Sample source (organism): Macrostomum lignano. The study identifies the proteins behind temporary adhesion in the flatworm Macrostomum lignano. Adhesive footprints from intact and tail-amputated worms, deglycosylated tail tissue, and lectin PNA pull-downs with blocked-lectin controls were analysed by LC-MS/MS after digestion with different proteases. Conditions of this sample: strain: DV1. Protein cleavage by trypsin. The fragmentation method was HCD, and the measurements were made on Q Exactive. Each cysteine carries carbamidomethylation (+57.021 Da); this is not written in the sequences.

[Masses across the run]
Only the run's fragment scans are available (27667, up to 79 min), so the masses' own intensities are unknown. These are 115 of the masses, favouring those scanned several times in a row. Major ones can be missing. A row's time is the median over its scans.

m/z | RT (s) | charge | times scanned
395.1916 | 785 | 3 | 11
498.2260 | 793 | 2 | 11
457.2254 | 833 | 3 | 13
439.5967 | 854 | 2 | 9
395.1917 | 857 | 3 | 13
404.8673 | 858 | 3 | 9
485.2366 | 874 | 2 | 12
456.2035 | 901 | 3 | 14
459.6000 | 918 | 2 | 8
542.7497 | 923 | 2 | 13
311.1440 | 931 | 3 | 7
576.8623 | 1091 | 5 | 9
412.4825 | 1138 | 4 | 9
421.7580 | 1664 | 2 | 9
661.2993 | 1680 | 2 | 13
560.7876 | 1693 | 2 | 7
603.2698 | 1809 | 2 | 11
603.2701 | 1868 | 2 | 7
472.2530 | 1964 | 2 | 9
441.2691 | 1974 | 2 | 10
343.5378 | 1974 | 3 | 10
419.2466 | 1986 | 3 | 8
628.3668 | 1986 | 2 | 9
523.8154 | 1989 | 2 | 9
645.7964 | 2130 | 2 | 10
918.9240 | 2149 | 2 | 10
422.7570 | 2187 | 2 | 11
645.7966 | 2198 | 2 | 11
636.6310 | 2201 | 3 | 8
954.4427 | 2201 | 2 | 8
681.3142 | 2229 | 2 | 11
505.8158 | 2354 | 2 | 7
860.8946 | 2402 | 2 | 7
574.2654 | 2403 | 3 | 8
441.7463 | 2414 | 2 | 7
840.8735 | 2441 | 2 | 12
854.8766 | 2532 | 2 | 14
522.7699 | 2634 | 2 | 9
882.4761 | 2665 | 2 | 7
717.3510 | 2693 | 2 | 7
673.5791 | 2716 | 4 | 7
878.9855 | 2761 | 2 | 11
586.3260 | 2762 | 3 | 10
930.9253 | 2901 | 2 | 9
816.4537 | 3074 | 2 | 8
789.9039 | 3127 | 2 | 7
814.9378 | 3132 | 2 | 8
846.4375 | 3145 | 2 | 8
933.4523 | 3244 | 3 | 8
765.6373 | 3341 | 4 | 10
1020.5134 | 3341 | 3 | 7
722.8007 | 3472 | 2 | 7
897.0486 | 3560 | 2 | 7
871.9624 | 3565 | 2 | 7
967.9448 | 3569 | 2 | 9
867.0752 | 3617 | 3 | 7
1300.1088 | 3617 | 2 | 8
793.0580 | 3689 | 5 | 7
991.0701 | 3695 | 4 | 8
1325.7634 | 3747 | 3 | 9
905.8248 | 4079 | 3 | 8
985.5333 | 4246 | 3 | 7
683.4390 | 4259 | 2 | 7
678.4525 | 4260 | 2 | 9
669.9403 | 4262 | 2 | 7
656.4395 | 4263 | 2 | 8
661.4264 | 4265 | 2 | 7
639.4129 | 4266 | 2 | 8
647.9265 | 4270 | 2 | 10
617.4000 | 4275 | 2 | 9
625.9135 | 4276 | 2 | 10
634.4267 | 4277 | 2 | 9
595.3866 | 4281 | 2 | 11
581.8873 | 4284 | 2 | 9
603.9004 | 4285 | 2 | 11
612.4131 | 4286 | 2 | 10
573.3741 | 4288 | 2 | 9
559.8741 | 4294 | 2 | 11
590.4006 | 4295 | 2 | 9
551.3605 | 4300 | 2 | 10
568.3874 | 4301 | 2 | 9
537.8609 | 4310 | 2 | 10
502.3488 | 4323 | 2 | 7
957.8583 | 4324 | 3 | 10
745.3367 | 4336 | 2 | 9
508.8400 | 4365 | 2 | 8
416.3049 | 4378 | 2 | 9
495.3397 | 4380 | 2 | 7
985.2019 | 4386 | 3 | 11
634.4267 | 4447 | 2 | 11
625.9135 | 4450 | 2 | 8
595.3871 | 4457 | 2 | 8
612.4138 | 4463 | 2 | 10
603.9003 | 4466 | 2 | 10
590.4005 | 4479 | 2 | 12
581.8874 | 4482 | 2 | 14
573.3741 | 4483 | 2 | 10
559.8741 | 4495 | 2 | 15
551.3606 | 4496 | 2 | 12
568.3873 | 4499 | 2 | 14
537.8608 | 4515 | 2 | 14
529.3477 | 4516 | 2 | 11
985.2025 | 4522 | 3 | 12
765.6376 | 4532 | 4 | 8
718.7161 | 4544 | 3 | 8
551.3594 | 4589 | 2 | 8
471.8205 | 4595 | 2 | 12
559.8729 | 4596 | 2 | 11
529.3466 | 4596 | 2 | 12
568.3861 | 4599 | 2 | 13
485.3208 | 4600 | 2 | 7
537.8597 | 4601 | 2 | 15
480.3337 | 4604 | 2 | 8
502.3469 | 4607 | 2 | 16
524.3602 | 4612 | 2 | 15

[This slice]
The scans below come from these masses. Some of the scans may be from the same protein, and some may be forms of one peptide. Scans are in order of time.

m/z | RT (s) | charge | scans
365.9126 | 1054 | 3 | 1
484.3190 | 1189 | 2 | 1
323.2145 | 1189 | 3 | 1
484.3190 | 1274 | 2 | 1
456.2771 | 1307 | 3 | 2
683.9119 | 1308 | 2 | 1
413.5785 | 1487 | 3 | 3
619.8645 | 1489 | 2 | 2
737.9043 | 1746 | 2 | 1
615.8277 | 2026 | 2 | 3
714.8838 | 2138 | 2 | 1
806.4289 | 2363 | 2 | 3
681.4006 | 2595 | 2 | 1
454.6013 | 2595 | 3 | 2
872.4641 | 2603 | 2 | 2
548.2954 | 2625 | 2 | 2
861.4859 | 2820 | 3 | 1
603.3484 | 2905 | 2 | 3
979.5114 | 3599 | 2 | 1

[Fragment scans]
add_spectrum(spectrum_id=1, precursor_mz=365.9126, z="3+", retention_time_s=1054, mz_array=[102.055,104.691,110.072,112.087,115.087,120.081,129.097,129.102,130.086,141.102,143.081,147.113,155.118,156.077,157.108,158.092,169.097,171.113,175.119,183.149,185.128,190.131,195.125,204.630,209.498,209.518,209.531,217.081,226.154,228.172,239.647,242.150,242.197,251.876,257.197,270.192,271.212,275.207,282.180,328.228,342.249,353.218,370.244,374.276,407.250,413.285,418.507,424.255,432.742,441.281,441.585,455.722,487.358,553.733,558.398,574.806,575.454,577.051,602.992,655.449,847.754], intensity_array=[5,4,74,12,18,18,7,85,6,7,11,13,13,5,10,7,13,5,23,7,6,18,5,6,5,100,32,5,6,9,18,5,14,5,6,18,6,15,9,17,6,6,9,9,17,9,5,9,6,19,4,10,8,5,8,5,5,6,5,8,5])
What each peak is: 147.113 [y1 +K], 275.207 [y2 +K], 374.276 [y3 +V], 487.358 [y4 +I], 558.398 [y5 +A], 655.449 [y6 +P], 328.228 [y6(2+)], 228.172 [b2 +KV], 370.244 [b4 +AA], 441.281 [b5 +A], 129.102 [y1-H2O], 130.086 [y1-NH3], 257.197 [y2-H2O], 282.180 [b3-NH3], 141.102 [b3-H2O(2+)], 353.218 [b4-NH3], 424.255 [b5-NH3], 271.212 [a3], 342.249 [a4], 413.285 [a5]
Candidate: KVAAAPAIVKK (secure)
From: 60S ribosomal protein L7a (BOX15_Mlig021648g1, A0A267FBS2)

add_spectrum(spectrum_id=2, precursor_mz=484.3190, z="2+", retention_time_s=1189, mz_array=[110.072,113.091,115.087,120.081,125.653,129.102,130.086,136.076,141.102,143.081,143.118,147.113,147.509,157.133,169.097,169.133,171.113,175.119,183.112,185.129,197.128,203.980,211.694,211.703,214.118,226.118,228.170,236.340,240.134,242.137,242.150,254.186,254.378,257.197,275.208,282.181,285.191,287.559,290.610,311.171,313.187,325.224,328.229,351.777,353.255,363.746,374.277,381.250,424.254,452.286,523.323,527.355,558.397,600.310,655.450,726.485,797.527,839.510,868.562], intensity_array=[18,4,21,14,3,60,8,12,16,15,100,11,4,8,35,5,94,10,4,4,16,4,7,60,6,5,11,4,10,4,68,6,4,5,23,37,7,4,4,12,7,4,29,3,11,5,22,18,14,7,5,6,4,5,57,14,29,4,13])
Relative to scan 1, the neutral mass is about 128.09 Da lighter. Recurring here: scan 1's y1, y2, y3, y5, y6 and y6(2+). Moved by the same mass: scan 1's b4 to 242.150 (b3 here), b5 to 313.187 (b4 here).
What each peak is: 147.113 [y1 +K], 275.208 [y2 +K], 374.277 [y3 +V], 558.397 [y5 +AI], 655.450 [y6 +P], 328.229 [y6(2+)], 726.485 [y7 +A], 363.746 [y7(2+)], 797.527 [y8 +A], 868.562 [y9 +A], 171.113 [b2 +VA], 242.150 [b3 +A], 313.187 [b4 +A], 129.102 [y1-H2O], 130.086 [y1-NH3], 257.197 [y2-H2O], 143.118 [a2], 285.191 [a4], 115.087 [int AA-CO], 141.102 [int AP-CO], 143.081 [int AA], 157.133 [int AI-CO], 169.097 [int AP], 185.129 [int AI], 214.118 [int AAA], 228.170 [int VK], 240.134 [int AAP], 282.181 [int PAI], 311.171 [int AAAP], 381.250 [int PAIV]
Candidate: VAAAPAIVKK (secure)
From: 60S ribosomal protein L7a (BOX15_Mlig021648g1, A0A267FBS2)

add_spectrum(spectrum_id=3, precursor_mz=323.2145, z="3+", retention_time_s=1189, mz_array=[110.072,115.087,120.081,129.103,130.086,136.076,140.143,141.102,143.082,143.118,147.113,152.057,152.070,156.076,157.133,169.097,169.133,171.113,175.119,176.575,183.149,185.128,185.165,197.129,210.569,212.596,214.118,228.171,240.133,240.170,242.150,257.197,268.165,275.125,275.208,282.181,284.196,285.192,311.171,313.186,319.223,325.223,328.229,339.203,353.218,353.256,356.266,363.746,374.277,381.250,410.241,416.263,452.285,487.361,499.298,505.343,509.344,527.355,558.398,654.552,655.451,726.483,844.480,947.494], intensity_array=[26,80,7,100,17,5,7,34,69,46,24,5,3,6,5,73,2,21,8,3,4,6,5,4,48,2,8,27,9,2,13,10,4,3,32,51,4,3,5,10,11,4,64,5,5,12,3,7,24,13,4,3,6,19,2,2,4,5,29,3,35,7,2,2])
The same neutral mass as scan 2, in a different charge state and at about the same time. The peaks in common include scan 2's y1, y2, y3, y5, y6, y6(2+), y7 and y7(2+).
What each peak is: 147.113 [y1 +K], 275.208 [y2 +K], 374.277 [y3 +V], 487.361 [y4 +I], 558.398 [y5 +A], 655.451 [y6 +P], 328.229 [y6(2+)], 726.483 [y7 +A], 363.746 [y7(2+)], 171.113 [b2 +VA], 242.150 [b3 +A], 313.186 [b4 +A], 410.241 [b5 +P], 129.103 [y1-H2O], 130.086 [y1-NH3], 257.197 [y2-H2O], 356.266 [y3-H2O], 143.118 [a2], 285.192 [a4], 214.118 [int AAA], 240.133 [int AAP], 282.181 [int PAI], 284.196 [int AIV], 311.171 [int AAAP], 353.218 [int APAI], 381.250 [int PAIV], 509.344 [int PAIVK]
Candidate: VAAAPAIVKK (secure)
From: 60S ribosomal protein L7a (BOX15_Mlig021648g1, A0A267FBS2)

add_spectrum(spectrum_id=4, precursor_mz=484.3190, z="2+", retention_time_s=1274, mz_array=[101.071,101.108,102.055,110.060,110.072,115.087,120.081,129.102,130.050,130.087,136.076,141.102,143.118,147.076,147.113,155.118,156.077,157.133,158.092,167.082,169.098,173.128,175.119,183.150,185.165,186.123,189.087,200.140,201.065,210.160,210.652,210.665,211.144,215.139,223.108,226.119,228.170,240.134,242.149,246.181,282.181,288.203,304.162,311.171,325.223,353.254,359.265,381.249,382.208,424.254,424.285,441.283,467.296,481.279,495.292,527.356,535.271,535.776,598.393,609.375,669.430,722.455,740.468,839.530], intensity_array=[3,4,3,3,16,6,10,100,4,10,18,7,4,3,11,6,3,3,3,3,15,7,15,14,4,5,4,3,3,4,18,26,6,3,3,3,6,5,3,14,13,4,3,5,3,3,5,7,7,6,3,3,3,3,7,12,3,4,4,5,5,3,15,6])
Against scan 1, the neutral mass is about 128.09 Da lighter. Recurring here: that scan's b2, b5 and y1. Moved by the same mass: scan 1's y3 to 246.181 (y2 here), y4 to 359.265 (y3 here), y6 to 527.356 (y5 here).
What each peak is: 147.113 [y1 +K], 246.181 [y2 +V], 359.265 [y3 +I], 527.356 [y5 +PA], 598.393 [y6 +A], 669.430 [y7 +A], 740.468 [y8 +A], 839.530 [y9 +V], 228.170 [b2 +KV], 441.283 [b5 +AAA], 609.375 [b7 +PA], 722.455 [b8 +I], 129.102 [y1-H2O], 130.087 [y1-NH3], 210.160 [b2-H2O], 211.144 [b2-NH3], 282.181 [b3-NH3], 424.254 [b5-NH3], 101.108 [a1], 240.134 [int AAP], 242.149 [int VAA], 311.171 [int AAAP], 381.249 [int PAIV]
Candidate: KVAAAPAIVK (secure)
From: 60S ribosomal protein L7a (BOX15_Mlig021648g1, A0A267FBS2)

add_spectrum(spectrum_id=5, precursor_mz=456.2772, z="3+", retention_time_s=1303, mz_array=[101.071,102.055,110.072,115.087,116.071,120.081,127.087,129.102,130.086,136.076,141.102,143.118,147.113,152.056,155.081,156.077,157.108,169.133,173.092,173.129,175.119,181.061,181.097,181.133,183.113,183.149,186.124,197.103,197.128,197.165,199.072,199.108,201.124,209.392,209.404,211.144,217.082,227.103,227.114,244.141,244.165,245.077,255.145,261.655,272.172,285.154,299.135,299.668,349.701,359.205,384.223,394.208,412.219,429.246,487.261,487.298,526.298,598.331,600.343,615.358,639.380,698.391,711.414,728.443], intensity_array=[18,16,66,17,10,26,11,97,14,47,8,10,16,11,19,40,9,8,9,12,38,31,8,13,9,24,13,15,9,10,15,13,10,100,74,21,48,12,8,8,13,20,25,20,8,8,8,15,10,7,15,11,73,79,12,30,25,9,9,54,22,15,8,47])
What each peak is: 147.113 [y1 +K], 244.165 [y2 +P], 487.298 [y4 +SR], 615.358 [y5 +Q], 728.443 [y6 +I], 429.246 [b4], 526.298 [b5 +P], 639.380 [b6 +L], 129.102 [y1-H2O], 130.086 [y1-NH3], 598.331 [y5-NH3], 299.668 [y5-NH3(2+)], 711.414 [y6-NH3], 211.144 [b2-NH3], 412.219 [b4-NH3], 299.135 [int SNP], 101.071 [immonium Q]
Candidate: KVSNPLIQSRPK (secure)
From: 60S ribosomal protein L7a (BOX15_Mlig021648g1, A0A267FBS2)

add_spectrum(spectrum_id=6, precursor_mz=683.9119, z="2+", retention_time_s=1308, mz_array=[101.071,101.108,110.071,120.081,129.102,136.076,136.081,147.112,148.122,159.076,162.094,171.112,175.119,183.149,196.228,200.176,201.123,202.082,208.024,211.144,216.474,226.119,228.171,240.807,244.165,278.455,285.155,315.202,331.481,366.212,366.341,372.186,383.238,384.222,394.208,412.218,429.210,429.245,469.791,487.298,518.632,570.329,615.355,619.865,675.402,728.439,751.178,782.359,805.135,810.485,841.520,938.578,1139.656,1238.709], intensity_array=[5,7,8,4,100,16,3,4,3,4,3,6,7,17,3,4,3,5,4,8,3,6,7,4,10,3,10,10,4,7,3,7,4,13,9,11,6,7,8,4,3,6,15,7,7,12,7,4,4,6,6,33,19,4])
The same neutral mass as scan 5, at another charge and at about the same time. Recurring here: scan 5's b4, y1, y2, y4, y5 and y6.
What each peak is: 147.112 [y1 +K], 244.165 [y2 +P], 487.298 [y4 +SR], 615.355 [y5 +Q], 728.439 [y6 +I], 841.520 [y7 +L], 938.578 [y8 +P], 469.791 [y8(2+)], 1139.656 [y10 +SN], 570.329 [y10(2+)], 1238.709 [y11 +V], 619.865 [y11(2+)], 228.171 [b2 +KV], 315.202 [b3 +S], 429.245 [b4 +N], 129.102 [y1-H2O], 383.238 [y3-NH3], 211.144 [b2-NH3], 412.218 [b4-NH3], 101.108 [a1], 200.176 [a2], 675.402 [prec-NH3(2+)], 101.071 [immonium Q]
Candidate: KVSNPLIQSRPK (secure)
From: 60S ribosomal protein L7a (BOX15_Mlig021648g1, A0A267FBS2)

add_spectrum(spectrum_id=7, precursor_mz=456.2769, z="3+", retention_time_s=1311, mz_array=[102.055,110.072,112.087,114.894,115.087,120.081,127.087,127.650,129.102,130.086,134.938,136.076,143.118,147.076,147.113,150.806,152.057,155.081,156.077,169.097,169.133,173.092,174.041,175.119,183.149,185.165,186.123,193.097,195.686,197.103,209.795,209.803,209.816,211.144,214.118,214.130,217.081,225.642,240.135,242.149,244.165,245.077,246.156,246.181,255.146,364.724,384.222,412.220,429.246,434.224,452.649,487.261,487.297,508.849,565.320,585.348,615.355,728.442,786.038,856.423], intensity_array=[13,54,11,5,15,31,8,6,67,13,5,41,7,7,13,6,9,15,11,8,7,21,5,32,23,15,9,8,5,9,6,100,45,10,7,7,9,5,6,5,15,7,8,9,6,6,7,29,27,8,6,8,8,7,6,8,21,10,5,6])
The same neutral mass as scan 6, at another charge and at about the same time. The peaks in common include scan 6's b4, y1, y2, y4, y5 and y6.
What each peak is: 147.113 [y1 +K], 244.165 [y2 +P], 487.297 [y4 +SR], 615.355 [y5 +Q], 728.442 [y6 +I], 364.724 [y6(2+)], 429.246 [b4], 129.102 [y1-H2O], 130.086 [y1-NH3], 211.144 [b2-NH3], 412.220 [b4-NH3], 112.087 [immonium R-NH3]
Candidate: KVSNPLIQSRPK (secure)
From: 60S ribosomal protein L7a (BOX15_Mlig021648g1, A0A267FBS2)

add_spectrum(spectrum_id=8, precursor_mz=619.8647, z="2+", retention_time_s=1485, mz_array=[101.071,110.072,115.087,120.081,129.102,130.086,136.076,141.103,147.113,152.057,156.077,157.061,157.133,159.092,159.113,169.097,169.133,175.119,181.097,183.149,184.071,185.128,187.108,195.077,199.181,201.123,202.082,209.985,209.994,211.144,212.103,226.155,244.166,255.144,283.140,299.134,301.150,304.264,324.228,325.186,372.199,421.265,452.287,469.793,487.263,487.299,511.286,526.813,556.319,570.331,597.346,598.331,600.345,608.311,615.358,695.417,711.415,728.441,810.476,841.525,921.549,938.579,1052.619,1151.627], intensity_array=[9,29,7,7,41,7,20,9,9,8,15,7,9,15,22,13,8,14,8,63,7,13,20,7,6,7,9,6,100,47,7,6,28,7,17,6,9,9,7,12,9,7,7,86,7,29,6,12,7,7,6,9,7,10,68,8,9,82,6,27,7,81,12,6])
Relative to scan 7, this peptide measures about 128.09 Da lighter. The peaks in common include scan 7's y1, y2, y4, y5 and y6. Shifted by that mass: that scan's b4 to 301.150 (b3 here).
What each peak is: 147.113 [y1 +K], 244.166 [y2 +P], 487.299 [y4 +SR], 615.358 [y5 +Q], 728.441 [y6 +I], 841.525 [y7 +L], 421.265 [y7(2+)], 938.579 [y8 +P], 469.793 [y8(2+)], 1052.619 [y9 +N], 526.813 [y9(2+)], 570.331 [y10(2+) +S], 187.108 [b2 +VS], 301.150 [b3 +N], 511.286 [b5 +PL], 129.102 [y1-H2O], 130.086 [y1-NH3], 226.155 [y2-H2O], 597.346 [y5-H2O], 598.331 [y5-NH3], 711.415 [y6-NH3], 921.549 [y8-NH3], 169.097 [b2-H2O], 283.140 [b3-H2O], 159.113 [a2], 183.149 [int PL-CO], 184.071 [int SN-H2O], 202.082 [int SN], 211.144 [int PL], 212.103 [int NP], 299.134 [int SNP], 324.228 [int PLI], 325.186 [int NPL], 372.199 [int QSR], 452.287 [int PLIQ], 695.417 [int PLIQSR], 101.071 [immonium Q]
Candidate: VSNPLIQSRPK (secure)
From: 60S ribosomal protein L7a (BOX15_Mlig021648g1, A0A267FBS2)

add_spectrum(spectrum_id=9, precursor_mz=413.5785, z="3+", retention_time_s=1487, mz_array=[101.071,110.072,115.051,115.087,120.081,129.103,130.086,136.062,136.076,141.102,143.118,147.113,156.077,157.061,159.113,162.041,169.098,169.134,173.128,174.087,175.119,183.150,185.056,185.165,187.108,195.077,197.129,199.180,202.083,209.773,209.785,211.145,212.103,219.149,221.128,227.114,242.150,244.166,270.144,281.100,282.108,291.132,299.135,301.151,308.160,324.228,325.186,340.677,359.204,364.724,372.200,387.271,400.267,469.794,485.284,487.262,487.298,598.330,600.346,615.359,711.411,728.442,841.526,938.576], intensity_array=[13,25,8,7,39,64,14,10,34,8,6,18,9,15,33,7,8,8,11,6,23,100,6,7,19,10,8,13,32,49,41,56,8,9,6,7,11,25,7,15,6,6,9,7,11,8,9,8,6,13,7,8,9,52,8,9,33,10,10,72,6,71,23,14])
The same neutral mass as scan 8, in a different charge state and at about the same time. The peaks in common include that scan's y1, y2, y4, y5, y6, y7, y8 and y8(2+).
What each peak is: 147.113 [y1 +K], 244.166 [y2 +P], 400.267 [y3 +R], 487.298 [y4 +S], 615.359 [y5 +Q], 728.442 [y6 +I], 364.724 [y6(2+)], 841.526 [y7 +L], 938.576 [y8 +P], 469.794 [y8(2+)], 187.108 [b2 +VS], 301.151 [b3 +N], 129.103 [y1-H2O], 130.086 [y1-NH3], 598.330 [y5-NH3], 711.411 [y6-NH3], 169.098 [b2-H2O], 159.113 [a2], 299.135 [int SNP], 324.228 [int PLI], 325.186 [int NPL], 372.200 [int QSR], 485.284 [int IQSR], 101.071 [immonium Q]
Candidate: VSNPLIQSRPK (secure)
From: 60S ribosomal protein L7a (BOX15_Mlig021648g1, A0A267FBS2)

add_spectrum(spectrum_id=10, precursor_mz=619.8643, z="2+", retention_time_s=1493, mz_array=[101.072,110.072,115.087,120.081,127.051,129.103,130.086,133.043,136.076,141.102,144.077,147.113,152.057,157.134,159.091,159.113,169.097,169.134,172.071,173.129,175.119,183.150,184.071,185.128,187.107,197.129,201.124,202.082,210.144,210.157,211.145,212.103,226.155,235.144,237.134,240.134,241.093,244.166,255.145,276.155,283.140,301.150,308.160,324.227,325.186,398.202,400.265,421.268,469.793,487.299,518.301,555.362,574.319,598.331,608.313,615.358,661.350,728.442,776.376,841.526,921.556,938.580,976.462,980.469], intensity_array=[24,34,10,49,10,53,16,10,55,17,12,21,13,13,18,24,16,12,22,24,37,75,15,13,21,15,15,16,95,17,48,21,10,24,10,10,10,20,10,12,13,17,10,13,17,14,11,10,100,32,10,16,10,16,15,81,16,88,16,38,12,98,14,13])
Same neutral mass as scan 9, at another charge and at about the same time. The peaks in common include scan 9's y2, y3, y4, y5, y6, y7, y8 and y8(2+).
What each peak is: 147.113 [y1 +K], 244.166 [y2 +P], 400.265 [y3 +R], 487.299 [y4 +S], 615.358 [y5 +Q], 728.442 [y6 +I], 841.526 [y7 +L], 421.268 [y7(2+)], 938.580 [y8 +P], 469.793 [y8(2+)], 187.107 [b2 +VS], 301.150 [b3 +N], 398.202 [b4 +P], 129.103 [y1-H2O], 130.086 [y1-NH3], 226.155 [y2-H2O], 598.331 [y5-NH3], 921.556 [y8-NH3], 518.301 [y9-NH3(2+)], 169.097 [b2-H2O], 283.140 [b3-H2O], 159.113 [a2], 183.150 [int PL-CO], 184.071 [int SN-H2O], 202.082 [int SN], 211.145 [int PL], 212.103 [int NP], 324.227 [int PLI], 325.186 [int NPL], 101.072 [immonium Q]
Candidate: VSNPLIQSRPK (secure)
From: 60S ribosomal protein L7a (BOX15_Mlig021648g1, A0A267FBS2)

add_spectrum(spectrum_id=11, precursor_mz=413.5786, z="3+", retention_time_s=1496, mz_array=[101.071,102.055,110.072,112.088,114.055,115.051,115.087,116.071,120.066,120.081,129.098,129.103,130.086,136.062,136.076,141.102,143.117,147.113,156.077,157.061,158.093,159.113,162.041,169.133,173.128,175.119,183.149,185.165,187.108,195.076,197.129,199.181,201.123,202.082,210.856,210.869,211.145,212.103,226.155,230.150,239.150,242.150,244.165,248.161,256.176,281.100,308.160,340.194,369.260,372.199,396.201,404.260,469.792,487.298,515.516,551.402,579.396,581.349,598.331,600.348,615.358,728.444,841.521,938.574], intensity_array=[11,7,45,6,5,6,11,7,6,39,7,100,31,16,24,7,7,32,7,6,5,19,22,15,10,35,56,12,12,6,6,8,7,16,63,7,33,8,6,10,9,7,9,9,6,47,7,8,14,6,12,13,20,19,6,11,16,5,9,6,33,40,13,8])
The same neutral mass as scan 10, at another charge and at about the same time. Shared peaks include that scan's y1, y2, y4, y5, y6, y7, y8 and y8(2+).
What each peak is: 147.113 [y1 +K], 244.165 [y2 +P], 487.298 [y4 +SR], 615.358 [y5 +Q], 728.444 [y6 +I], 841.521 [y7 +L], 938.574 [y8 +P], 469.792 [y8(2+)], 187.108 [b2 +VS], 129.103 [y1-H2O], 130.086 [y1-NH3], 226.155 [y2-H2O], 598.331 [y5-NH3], 159.113 [a2], 372.199 [int QSR], 101.071 [immonium Q], 112.088 [immonium R-NH3]
Candidate: VSNPLIQSRPK (secure)
From: 60S ribosomal protein L7a (BOX15_Mlig021648g1, A0A267FBS2)

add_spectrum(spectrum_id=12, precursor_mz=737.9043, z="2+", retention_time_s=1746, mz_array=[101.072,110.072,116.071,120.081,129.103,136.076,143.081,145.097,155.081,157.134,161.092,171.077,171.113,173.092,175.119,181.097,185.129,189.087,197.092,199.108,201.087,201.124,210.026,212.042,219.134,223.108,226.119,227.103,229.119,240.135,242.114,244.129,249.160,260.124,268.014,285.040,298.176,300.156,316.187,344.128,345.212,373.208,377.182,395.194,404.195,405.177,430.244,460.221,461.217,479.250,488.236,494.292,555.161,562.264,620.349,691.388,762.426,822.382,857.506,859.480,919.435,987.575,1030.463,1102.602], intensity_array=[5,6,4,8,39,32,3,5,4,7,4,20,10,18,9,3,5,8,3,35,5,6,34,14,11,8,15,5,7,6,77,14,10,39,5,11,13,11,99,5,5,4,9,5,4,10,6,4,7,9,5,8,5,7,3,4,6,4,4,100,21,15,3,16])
What each peak is: 175.119 [y1 +R], 620.349 [y5], 691.388 [y6 +A], 762.426 [y7 +A], 859.480 [y8 +P], 430.244 [y8(2+)], 987.575 [y9 +K], 494.292 [y9(2+)], 1102.602 [y10 +D], 189.087 [b2 +ST], 260.124 [b3 +A], 373.208 [b4 +L], 488.236 [b5 +D], 171.077 [b2-H2O], 242.114 [b3-H2O], 161.092 [a2], 345.212 [a4], 240.135 [int PAA], 300.156 [int ALD], 101.072 [immonium Q], 120.081 [immonium F]
Candidate: STALDKPAAAQVFR (secure)
From: 60S ribosomal protein L7a (BOX15_Mlig021648g1, A0A267FBS2)

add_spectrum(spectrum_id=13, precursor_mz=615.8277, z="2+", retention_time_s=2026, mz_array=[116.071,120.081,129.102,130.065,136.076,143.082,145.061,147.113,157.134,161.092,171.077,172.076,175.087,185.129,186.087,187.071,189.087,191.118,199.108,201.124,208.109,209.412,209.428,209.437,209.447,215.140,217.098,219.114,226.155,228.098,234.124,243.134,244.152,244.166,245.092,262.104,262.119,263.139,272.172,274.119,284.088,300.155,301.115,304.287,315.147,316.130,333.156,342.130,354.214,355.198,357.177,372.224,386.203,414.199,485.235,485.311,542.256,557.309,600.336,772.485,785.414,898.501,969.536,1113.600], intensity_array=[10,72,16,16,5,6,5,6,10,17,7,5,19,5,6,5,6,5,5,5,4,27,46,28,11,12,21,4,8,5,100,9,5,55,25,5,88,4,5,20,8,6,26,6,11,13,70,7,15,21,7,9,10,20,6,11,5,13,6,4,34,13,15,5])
What each peak is: 147.113 [y1 +K], 244.166 [y2 +P], 372.224 [y3 +Q], 485.311 [y4 +I], 600.336 [y5 +D], 785.414 [y7 +GQ], 898.501 [y8 +I], 969.536 [y9 +A], 262.119 [b2 +NF], 333.156 [b3 +A], 129.102 [y1-H2O], 226.155 [y2-H2O], 354.214 [y3-H2O], 355.198 [y3-NH3], 245.092 [b2-NH3], 315.147 [b3-H2O], 316.130 [b3-NH3], 234.124 [a2], 157.134 [int AI-CO], 185.129 [int AI], 186.087 [int GQ], 191.118 [int FA-CO], 219.114 [int FA], 301.115 [int GQD], 357.177 [int QDI], 414.199 [int IGQD], 485.235 [int QDIQ], 120.081 [immonium F]
Candidate: NFAIGQDIQPK (secure)
From: 60S ribosomal protein L7a (BOX15_Mlig021648g1, A0A267FBS2)

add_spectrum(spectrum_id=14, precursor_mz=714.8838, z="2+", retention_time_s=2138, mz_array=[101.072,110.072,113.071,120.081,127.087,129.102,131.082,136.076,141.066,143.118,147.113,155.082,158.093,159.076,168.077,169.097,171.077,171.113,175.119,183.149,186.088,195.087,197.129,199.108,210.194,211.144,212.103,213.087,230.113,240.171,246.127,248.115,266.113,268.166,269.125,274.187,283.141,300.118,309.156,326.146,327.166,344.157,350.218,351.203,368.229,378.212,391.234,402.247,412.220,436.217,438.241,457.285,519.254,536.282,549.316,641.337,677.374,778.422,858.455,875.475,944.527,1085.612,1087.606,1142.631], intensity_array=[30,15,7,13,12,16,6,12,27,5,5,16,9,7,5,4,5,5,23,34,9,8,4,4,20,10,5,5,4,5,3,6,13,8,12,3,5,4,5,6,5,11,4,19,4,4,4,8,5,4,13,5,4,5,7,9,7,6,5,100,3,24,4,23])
What each peak is: 175.119 [y1 +R], 274.187 [y2 +V], 402.247 [y4 +GA], 549.316 [y5 +F], 677.374 [y6 +Q], 778.422 [y7 +T], 875.475 [y8 +P], 438.241 [y8(2+)], 1085.612 [y10 +PI], 1142.631 [y11 +G], 159.076 [b2 +GT], 344.157 [b4 +QG], 158.093 [y1-NH3], 858.455 [y8-NH3], 141.066 [b2-H2O], 269.125 [b3-H2O], 326.146 [b4-H2O], 536.282 [b6-H2O], 131.082 [a2], 127.087 [int GP-CO], 143.118 [int AV-CO], 155.082 [int GP], 171.113 [int AV], 183.149 [int PI-CO], 186.088 [int QG], 199.108 [int PT], 211.144 [int PI], 212.103 [int TQ-H2O], 230.113 [int TQ], 268.166 [int GPI], 283.141 [int QGP], 309.156 [int PTQ-H2O], 327.166 [int PTQ], 101.072 [immonium Q], 120.081 [immonium F]
Candidate: GTQGPIPTQFGAVR (secure)
From: Fibrinogen C-terminal domain-containing protein (BOX15_Mlig005727g3, A0A267FYP2)

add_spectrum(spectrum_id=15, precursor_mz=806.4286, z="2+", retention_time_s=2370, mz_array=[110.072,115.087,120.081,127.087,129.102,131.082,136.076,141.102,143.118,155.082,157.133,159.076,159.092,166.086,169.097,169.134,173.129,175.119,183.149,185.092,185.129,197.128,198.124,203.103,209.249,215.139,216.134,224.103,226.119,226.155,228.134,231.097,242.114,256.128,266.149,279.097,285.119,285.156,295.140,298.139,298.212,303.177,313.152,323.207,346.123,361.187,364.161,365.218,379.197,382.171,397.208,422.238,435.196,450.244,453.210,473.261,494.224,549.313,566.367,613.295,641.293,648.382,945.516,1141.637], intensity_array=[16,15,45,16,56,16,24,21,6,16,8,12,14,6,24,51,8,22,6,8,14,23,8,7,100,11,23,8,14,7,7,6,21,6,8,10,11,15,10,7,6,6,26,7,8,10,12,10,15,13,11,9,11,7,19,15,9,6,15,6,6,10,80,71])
What each peak is: 175.119 [y1 +R], 303.177 [y2 +Q], 450.244 [y3 +F], 549.313 [y4 +V], 648.382 [y5 +V], 945.516 [y8 +PAE], 473.261 [y8(2+)], 1141.637 [y10 +PV], 159.076 [b2 +SA], 285.119 [b4-H2O], 382.171 [b5-H2O], 453.210 [b6-H2O], 131.082 [a2], 224.103 [int SGP-H2O], 226.119 [int GPA], 242.114 [int SGP], 266.149 [int PAP], 298.139 [int PAE], 313.152 [int ASGP], 365.218 [int PAPV], 397.208 [int VPAE], 120.081 [immonium F]
Candidate: SASGPAPVPAEVVFQR (secure)
From: Fibrinogen C-terminal domain-containing protein (BOX15_Mlig005727g3, A0A267FYP2)

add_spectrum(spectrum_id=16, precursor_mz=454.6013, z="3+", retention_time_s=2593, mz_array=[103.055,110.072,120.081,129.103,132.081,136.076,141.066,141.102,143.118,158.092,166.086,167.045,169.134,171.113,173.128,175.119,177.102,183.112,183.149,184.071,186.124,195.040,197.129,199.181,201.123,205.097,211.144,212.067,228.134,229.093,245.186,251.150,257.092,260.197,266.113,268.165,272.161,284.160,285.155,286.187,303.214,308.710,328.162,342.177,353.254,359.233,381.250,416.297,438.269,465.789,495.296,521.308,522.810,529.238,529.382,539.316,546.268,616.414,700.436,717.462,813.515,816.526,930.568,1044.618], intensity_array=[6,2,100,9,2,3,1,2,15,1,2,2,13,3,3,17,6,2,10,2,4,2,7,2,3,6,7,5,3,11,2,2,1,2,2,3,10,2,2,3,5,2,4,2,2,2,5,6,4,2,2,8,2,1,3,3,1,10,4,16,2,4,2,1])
What each peak is: 175.119 [y1 +R], 303.214 [y2 +K], 416.297 [y3 +I], 529.382 [y4 +L], 616.414 [y5 +S], 308.710 [y5(2+)], 717.462 [y6 +T], 359.233 [y6(2+)], 816.526 [y7 +V], 930.568 [y8 +N], 465.789 [y8(2+)], 1044.618 [y9 +N], 522.810 [y9(2+)], 205.097 [b2 +FG], 546.268 [b5 +INN], 158.092 [y1-NH3], 286.187 [y2-NH3], 700.436 [y6-NH3], 529.238 [b5-NH3], 177.102 [a2], 143.118 [int GI-CO], 171.113 [int GI], 173.128 [int VT-CO], 183.112 [int VT-H2O], 201.123 [int VT], 228.134 [int IN], 229.093 [int NN], 285.155 [int GIN], 328.162 [int NNV], 342.177 [int INN], 120.081 [immonium F]
Candidate: FGINNVTSLIKR (secure)
From: 60S ribosomal protein L7a (BOX15_Mlig021648g1, A0A267FBS2)

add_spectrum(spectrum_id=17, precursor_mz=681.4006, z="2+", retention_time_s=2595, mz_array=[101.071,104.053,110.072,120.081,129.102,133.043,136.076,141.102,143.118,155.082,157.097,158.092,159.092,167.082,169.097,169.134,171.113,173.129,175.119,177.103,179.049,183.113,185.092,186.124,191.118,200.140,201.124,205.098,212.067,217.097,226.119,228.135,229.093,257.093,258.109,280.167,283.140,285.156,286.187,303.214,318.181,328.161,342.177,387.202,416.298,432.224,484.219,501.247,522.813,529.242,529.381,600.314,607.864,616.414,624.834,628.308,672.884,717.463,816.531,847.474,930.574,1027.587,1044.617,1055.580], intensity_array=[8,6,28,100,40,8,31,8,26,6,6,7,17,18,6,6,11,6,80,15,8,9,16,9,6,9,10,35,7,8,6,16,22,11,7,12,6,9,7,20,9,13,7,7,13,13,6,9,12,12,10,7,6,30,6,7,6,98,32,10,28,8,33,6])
Same neutral mass as scan 16, at another charge and at about the same time. Shared peaks include that scan's y3, y4, y5, y6, y7, y8, y9 and y9(2+).
What each peak is: 175.119 [y1 +R], 303.214 [y2 +K], 416.298 [y3 +I], 529.381 [y4 +L], 616.414 [y5 +S], 717.463 [y6 +T], 816.531 [y7 +V], 930.574 [y8 +N], 1044.617 [y9 +N], 522.813 [y9(2+)], 607.864 [y11(2+) +GI], 205.098 [b2 +FG], 318.181 [b3 +I], 432.224 [b4 +N], 158.092 [y1-NH3], 286.187 [y2-NH3], 1027.587 [y9-NH3], 529.242 [b5-NH3], 628.308 [b6-NH3], 177.103 [a2], 672.884 [prec-NH3(2+)], 143.118 [int GI-CO], 171.113 [int GI], 173.129 [int VT-CO], 183.113 [int VT-H2O], 200.140 [int IN-CO], 201.124 [int VT], 228.135 [int IN], 229.093 [int NN], 285.156 [int GIN], 328.161 [int NNV], 342.177 [int INN], 120.081 [immonium F]
Candidate: FGINNVTSLIKR (secure)
From: 60S ribosomal protein L7a (BOX15_Mlig021648g1, A0A267FBS2)

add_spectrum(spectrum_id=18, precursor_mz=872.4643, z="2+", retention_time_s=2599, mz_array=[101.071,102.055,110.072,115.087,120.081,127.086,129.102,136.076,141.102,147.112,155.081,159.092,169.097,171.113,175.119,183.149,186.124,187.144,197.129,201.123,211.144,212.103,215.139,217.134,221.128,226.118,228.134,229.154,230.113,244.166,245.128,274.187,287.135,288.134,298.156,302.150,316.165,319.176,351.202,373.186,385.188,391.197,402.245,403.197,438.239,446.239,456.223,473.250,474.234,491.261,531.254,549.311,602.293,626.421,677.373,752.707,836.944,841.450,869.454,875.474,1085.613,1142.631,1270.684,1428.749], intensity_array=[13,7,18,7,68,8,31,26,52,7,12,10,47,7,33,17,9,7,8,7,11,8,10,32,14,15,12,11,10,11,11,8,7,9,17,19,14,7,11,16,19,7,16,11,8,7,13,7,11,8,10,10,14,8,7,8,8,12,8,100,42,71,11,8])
Relative to scan 14, this peptide measures about 315.16 Da heavier. Shared peaks include scan 14's y2, y4, y5, y6, y8, y8(2+), y10 and y11. Moved by the same mass: scan 14's b2 to 474.234 (b5 here).
What each peak is: 175.119 [y1 +R], 274.187 [y2 +V], 402.245 [y4 +GA], 549.311 [y5 +F], 677.373 [y6 +Q], 875.474 [y8 +PT], 438.239 [y8(2+)], 1085.613 [y10 +PI], 1142.631 [y11 +G], 1270.684 [y12 +Q], 1428.749 [y14 +GT], 836.944 [y16(2+) +PF], 169.097 [b2 +AP], 316.165 [b3 +F], 373.186 [b4 +G], 474.234 [b5 +T], 602.293 [b6 +Q], 869.454 [b9 +GPI], 298.156 [b3-H2O], 456.223 [b5-H2O], 141.102 [a2], 446.239 [a5], 841.450 [a9], 127.086 [int GP-CO], 155.081 [int GP], 171.113 [int AV], 183.149 [int PI-CO], 211.144 [int PI], 212.103 [int TQ-H2O], 217.134 [int PF-CO], 228.134 [int GAV], 230.113 [int TQ], 245.128 [int PF], 287.135 [int GTQ], 302.150 [int PFG], 403.197 [int PFGT], 531.254 [int PFGTQ], 101.071 [immonium Q], 120.081 [immonium F]
Candidate: APFGTQGPIPTQFGAVR (secure)
From: Fibrinogen C-terminal domain-containing protein (BOX15_Mlig005727g3, A0A267FYP2)

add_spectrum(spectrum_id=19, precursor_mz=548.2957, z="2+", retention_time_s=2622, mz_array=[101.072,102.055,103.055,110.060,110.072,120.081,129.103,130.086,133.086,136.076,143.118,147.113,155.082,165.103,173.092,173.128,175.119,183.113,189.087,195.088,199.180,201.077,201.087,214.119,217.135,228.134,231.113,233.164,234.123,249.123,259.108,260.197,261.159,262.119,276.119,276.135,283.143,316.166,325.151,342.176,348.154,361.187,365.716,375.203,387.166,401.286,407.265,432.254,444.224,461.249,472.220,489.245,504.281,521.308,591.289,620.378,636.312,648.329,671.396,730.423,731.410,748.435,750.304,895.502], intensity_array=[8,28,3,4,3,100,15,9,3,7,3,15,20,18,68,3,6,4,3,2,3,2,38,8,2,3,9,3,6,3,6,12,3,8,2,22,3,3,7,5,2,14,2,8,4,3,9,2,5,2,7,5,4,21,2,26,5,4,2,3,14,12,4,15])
What each peak is: 147.113 [y1 +K], 260.197 [y2 +L], 407.265 [y3 +F], 521.308 [y4 +N], 261.159 [y4(2+)], 620.378 [y5 +V], 748.435 [y6 +Q], 895.502 [y7 +F], 201.087 [b2 +AE], 348.154 [b3 +F], 129.103 [y1-H2O], 130.086 [y1-NH3], 504.281 [y4-NH3], 731.410 [y6-NH3], 173.092 [a2], 214.119 [int VN], 228.134 [int QV], 234.123 [int NF-CO], 262.119 [int NF], 276.135 [int FQ], 342.176 [int QVN], 361.187 [int VNF], 375.203 [int FQV], 489.245 [int FQVN], 101.072 [immonium Q], 102.055 [immonium E], 120.081 [immonium F]
Candidate: AEFQVNFLK (secure)
From: Fibrinogen C-terminal domain-containing protein (BOX15_Mlig005727g3, A0A267FYP2)

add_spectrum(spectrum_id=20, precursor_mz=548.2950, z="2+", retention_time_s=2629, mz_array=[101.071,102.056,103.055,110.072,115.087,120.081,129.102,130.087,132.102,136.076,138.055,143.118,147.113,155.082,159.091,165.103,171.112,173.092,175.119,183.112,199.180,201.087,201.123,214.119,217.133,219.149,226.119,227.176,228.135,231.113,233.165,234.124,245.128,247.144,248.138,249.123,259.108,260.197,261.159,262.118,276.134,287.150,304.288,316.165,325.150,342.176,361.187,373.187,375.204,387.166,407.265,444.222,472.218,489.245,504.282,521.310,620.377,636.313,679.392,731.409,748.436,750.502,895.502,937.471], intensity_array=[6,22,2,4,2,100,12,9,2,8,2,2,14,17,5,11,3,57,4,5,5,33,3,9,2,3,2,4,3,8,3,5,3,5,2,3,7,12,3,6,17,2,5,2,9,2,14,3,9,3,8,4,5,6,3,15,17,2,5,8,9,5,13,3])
The same precursor as scan 19 and at about the same time. Recurring here: scan 19's y1, y2, y3, y4, y4(2+), y5, y6 and y7.
What each peak is: 147.113 [y1 +K], 260.197 [y2 +L], 407.265 [y3 +F], 521.310 [y4 +N], 261.159 [y4(2+)], 620.377 [y5 +V], 748.436 [y6 +Q], 895.502 [y7 +F], 201.087 [b2 +AE], 129.102 [y1-H2O], 130.087 [y1-NH3], 504.282 [y4-NH3], 731.409 [y6-NH3], 173.092 [a2], 214.119 [int VN], 228.135 [int QV], 234.124 [int NF-CO], 248.138 [int FQ-CO], 262.118 [int NF], 276.134 [int FQ], 342.176 [int QVN], 361.187 [int VNF], 375.204 [int FQV], 489.245 [int FQVN], 101.071 [immonium Q], 102.056 [immonium E], 120.081 [immonium F]
Candidate: AEFQVNFLK (secure)
From: Fibrinogen C-terminal domain-containing protein (BOX15_Mlig005727g3, A0A267FYP2)

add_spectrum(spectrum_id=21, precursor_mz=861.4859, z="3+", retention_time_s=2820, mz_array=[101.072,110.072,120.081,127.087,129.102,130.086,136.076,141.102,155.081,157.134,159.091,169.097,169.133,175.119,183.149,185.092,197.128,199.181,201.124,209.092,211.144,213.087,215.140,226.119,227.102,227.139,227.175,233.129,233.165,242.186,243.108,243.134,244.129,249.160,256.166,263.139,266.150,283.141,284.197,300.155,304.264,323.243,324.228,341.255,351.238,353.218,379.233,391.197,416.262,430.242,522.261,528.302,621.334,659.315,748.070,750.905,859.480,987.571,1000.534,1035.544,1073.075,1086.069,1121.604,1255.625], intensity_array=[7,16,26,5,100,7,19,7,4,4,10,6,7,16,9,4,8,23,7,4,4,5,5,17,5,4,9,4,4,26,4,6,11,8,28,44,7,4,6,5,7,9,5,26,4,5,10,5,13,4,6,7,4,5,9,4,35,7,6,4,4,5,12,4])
Compared with scan 12, the neutral mass is about 1107.64 Da heavier. Shared peaks include that scan's y1, y8, y8(2+) and y9.
What each peak is: 175.119 [y1 +R], 859.480 [y8], 430.242 [y8(2+)], 987.571 [y9 +K], 1073.075 [y20(2+)], 1121.604 [y21(2+) +P], 748.070 [y21(3+)], 242.186 [b2 +LK], 341.255 [b3 +V], 323.243 [b3-H2O], 324.228 [b3-NH3], 211.144 [b4-NH3(2+)], 351.238 [b7-H2O(2+)], 266.150 [int PPA], 300.155 [int ALD], 379.233 [int PPAI], 621.334 [int PPAINQ], 101.072 [immonium Q], 120.081 [immonium F]
Candidate: LKVPPAINQFSTALDKPAAAQVFR (probable)
From: 60S ribosomal protein L7a (BOX15_Mlig021648g1, A0A267FBS2)

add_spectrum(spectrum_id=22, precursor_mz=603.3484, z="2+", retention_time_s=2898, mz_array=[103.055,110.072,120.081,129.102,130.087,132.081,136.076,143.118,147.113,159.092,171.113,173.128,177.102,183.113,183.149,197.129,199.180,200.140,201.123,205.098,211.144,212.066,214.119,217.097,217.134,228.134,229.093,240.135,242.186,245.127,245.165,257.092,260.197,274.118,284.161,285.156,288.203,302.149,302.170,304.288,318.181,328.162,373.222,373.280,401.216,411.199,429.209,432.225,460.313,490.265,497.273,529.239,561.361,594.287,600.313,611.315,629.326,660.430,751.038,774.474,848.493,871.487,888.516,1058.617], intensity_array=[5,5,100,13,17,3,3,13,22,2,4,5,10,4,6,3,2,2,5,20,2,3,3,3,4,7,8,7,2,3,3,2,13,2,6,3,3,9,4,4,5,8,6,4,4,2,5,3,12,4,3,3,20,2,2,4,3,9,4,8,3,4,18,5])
Against scan 16, this peptide measures about 156.10 Da lighter. Recurring here: that scan's b2. Moved by the same mass: that scan's y2 to 147.113 (y1 here), y3 to 260.197 (y2 here), y4 to 373.280 (y3 here), y5 to 460.313 (y4 here), y6 to 561.361 (y5 here).
What each peak is: 147.113 [y1 +K], 260.197 [y2 +I], 373.280 [y3 +L], 460.313 [y4 +S], 561.361 [y5 +T], 660.430 [y6 +V], 774.474 [y7 +N], 888.516 [y8 +N], 1058.617 [y10 +GI], 205.098 [b2 +FG], 318.181 [b3 +I], 432.225 [b4 +N], 129.102 [y1-H2O], 130.087 [y1-NH3], 242.186 [y2-H2O], 871.487 [y8-NH3], 529.239 [b5-NH3], 177.102 [a2], 143.118 [int GI-CO], 171.113 [int GI], 173.128 [int VT-CO], 183.113 [int VT-H2O], 200.140 [int IN-CO], 201.123 [int VT], 214.119 [int NV], 228.134 [int IN], 229.093 [int NN], 284.161 [int TSL-H2O], 285.156 [int GIN], 302.170 [int TSL], 328.162 [int NNV], 429.209 [int NNVT], 120.081 [immonium F]
Candidate: FGINNVTSLIK (secure)
From: 60S ribosomal protein L7a (BOX15_Mlig021648g1, A0A267FBS2)

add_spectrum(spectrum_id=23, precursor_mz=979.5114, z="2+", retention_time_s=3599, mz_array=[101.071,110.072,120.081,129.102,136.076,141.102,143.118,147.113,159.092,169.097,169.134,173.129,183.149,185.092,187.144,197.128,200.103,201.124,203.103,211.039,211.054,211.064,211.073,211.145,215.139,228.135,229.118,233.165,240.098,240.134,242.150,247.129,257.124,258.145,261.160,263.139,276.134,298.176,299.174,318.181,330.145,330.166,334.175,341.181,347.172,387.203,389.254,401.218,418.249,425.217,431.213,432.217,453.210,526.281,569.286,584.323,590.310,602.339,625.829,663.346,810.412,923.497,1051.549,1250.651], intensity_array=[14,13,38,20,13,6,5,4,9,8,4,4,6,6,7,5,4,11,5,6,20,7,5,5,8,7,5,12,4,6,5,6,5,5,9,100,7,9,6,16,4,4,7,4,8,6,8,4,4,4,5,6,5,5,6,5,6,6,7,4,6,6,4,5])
What each peak is: 263.139 [y2 +PF], 334.175 [y3 +A], 201.124 [b2 +IS], 453.210 [b4 +DH], 663.346 [b6 +PL], 810.412 [b7 +F], 923.497 [b8 +I], 1051.549 [b9 +Q], 526.281 [b9(2+)], 590.310 [b10(2+) +Q], 1250.651 [b11 +A], 625.829 [b11(2+)], 173.129 [a2], 425.217 [a4], 347.172 [int QFA], 101.071 [immonium Q], 110.072 [immonium H], 120.081 [immonium F]
Candidate: ISDHPLFIQQAVQFAPF (secure)
From: Fibrinogen C-terminal domain-containing protein (BOX15_Mlig005727g3, A0A267FYP2)

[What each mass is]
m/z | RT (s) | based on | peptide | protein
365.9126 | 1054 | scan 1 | KVAAAPAIVKK | 60S ribosomal protein L7a (A0A267FBS2)
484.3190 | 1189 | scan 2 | VAAAPAIVKK | 60S ribosomal protein L7a (A0A267FBS2)
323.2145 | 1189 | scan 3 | VAAAPAIVKK | 60S ribosomal protein L7a (A0A267FBS2)
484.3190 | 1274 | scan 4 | KVAAAPAIVK | 60S ribosomal protein L7a (A0A267FBS2)
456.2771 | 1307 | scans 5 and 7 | KVSNPLIQSRPK | 60S ribosomal protein L7a (A0A267FBS2)
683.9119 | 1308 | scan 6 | KVSNPLIQSRPK | 60S ribosomal protein L7a (A0A267FBS2)
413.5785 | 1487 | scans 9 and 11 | VSNPLIQSRPK | 60S ribosomal protein L7a (A0A267FBS2)
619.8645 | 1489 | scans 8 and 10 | VSNPLIQSRPK | 60S ribosomal protein L7a (A0A267FBS2)
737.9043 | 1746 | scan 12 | STALDKPAAAQVFR | 60S ribosomal protein L7a (A0A267FBS2)
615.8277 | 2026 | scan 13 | NFAIGQDIQPK | 60S ribosomal protein L7a (A0A267FBS2)
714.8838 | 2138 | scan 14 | GTQGPIPTQFGAVR | Fibrinogen C-terminal domain-containing protein (A0A267FYP2)
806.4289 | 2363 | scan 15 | SASGPAPVPAEVVFQR | Fibrinogen C-terminal domain-containing protein (A0A267FYP2)
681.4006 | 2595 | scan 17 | FGINNVTSLIKR | 60S ribosomal protein L7a (A0A267FBS2)
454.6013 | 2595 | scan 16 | FGINNVTSLIKR | 60S ribosomal protein L7a (A0A267FBS2)
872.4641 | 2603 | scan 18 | APFGTQGPIPTQFGAVR | Fibrinogen C-terminal domain-containing protein (A0A267FYP2)
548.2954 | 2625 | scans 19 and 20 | AEFQVNFLK | Fibrinogen C-terminal domain-containing protein (A0A267FYP2)
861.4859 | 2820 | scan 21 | LKVPPAINQFSTALDKPAAAQVFR | 60S ribosomal protein L7a (A0A267FBS2)
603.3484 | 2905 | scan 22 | FGINNVTSLIK | 60S ribosomal protein L7a (A0A267FBS2)
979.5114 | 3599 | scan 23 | ISDHPLFIQQAVQFAPF | Fibrinogen C-terminal domain-containing protein (A0A267FYP2)

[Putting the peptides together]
- Scans 1, 2, 3, 4, 5, 6, 7, 8, 9, 10, 11, 12, 13, 16, 17, 21 and 22: 10 peptides of 60S ribosomal protein L7a (BOX15_Mlig021648g1, A0A267FBS2). These scans cover residues 15-25, 30-52, 78-101 and 142-153 of its 270 residues.
- Scans 14, 15, 18, 19, 20 and 23: 5 peptides of Fibrinogen C-terminal domain-containing protein (BOX15_Mlig005727g3, A0A267FYP2). These scans cover residues 52-60 and 146-192 of its 362 residues.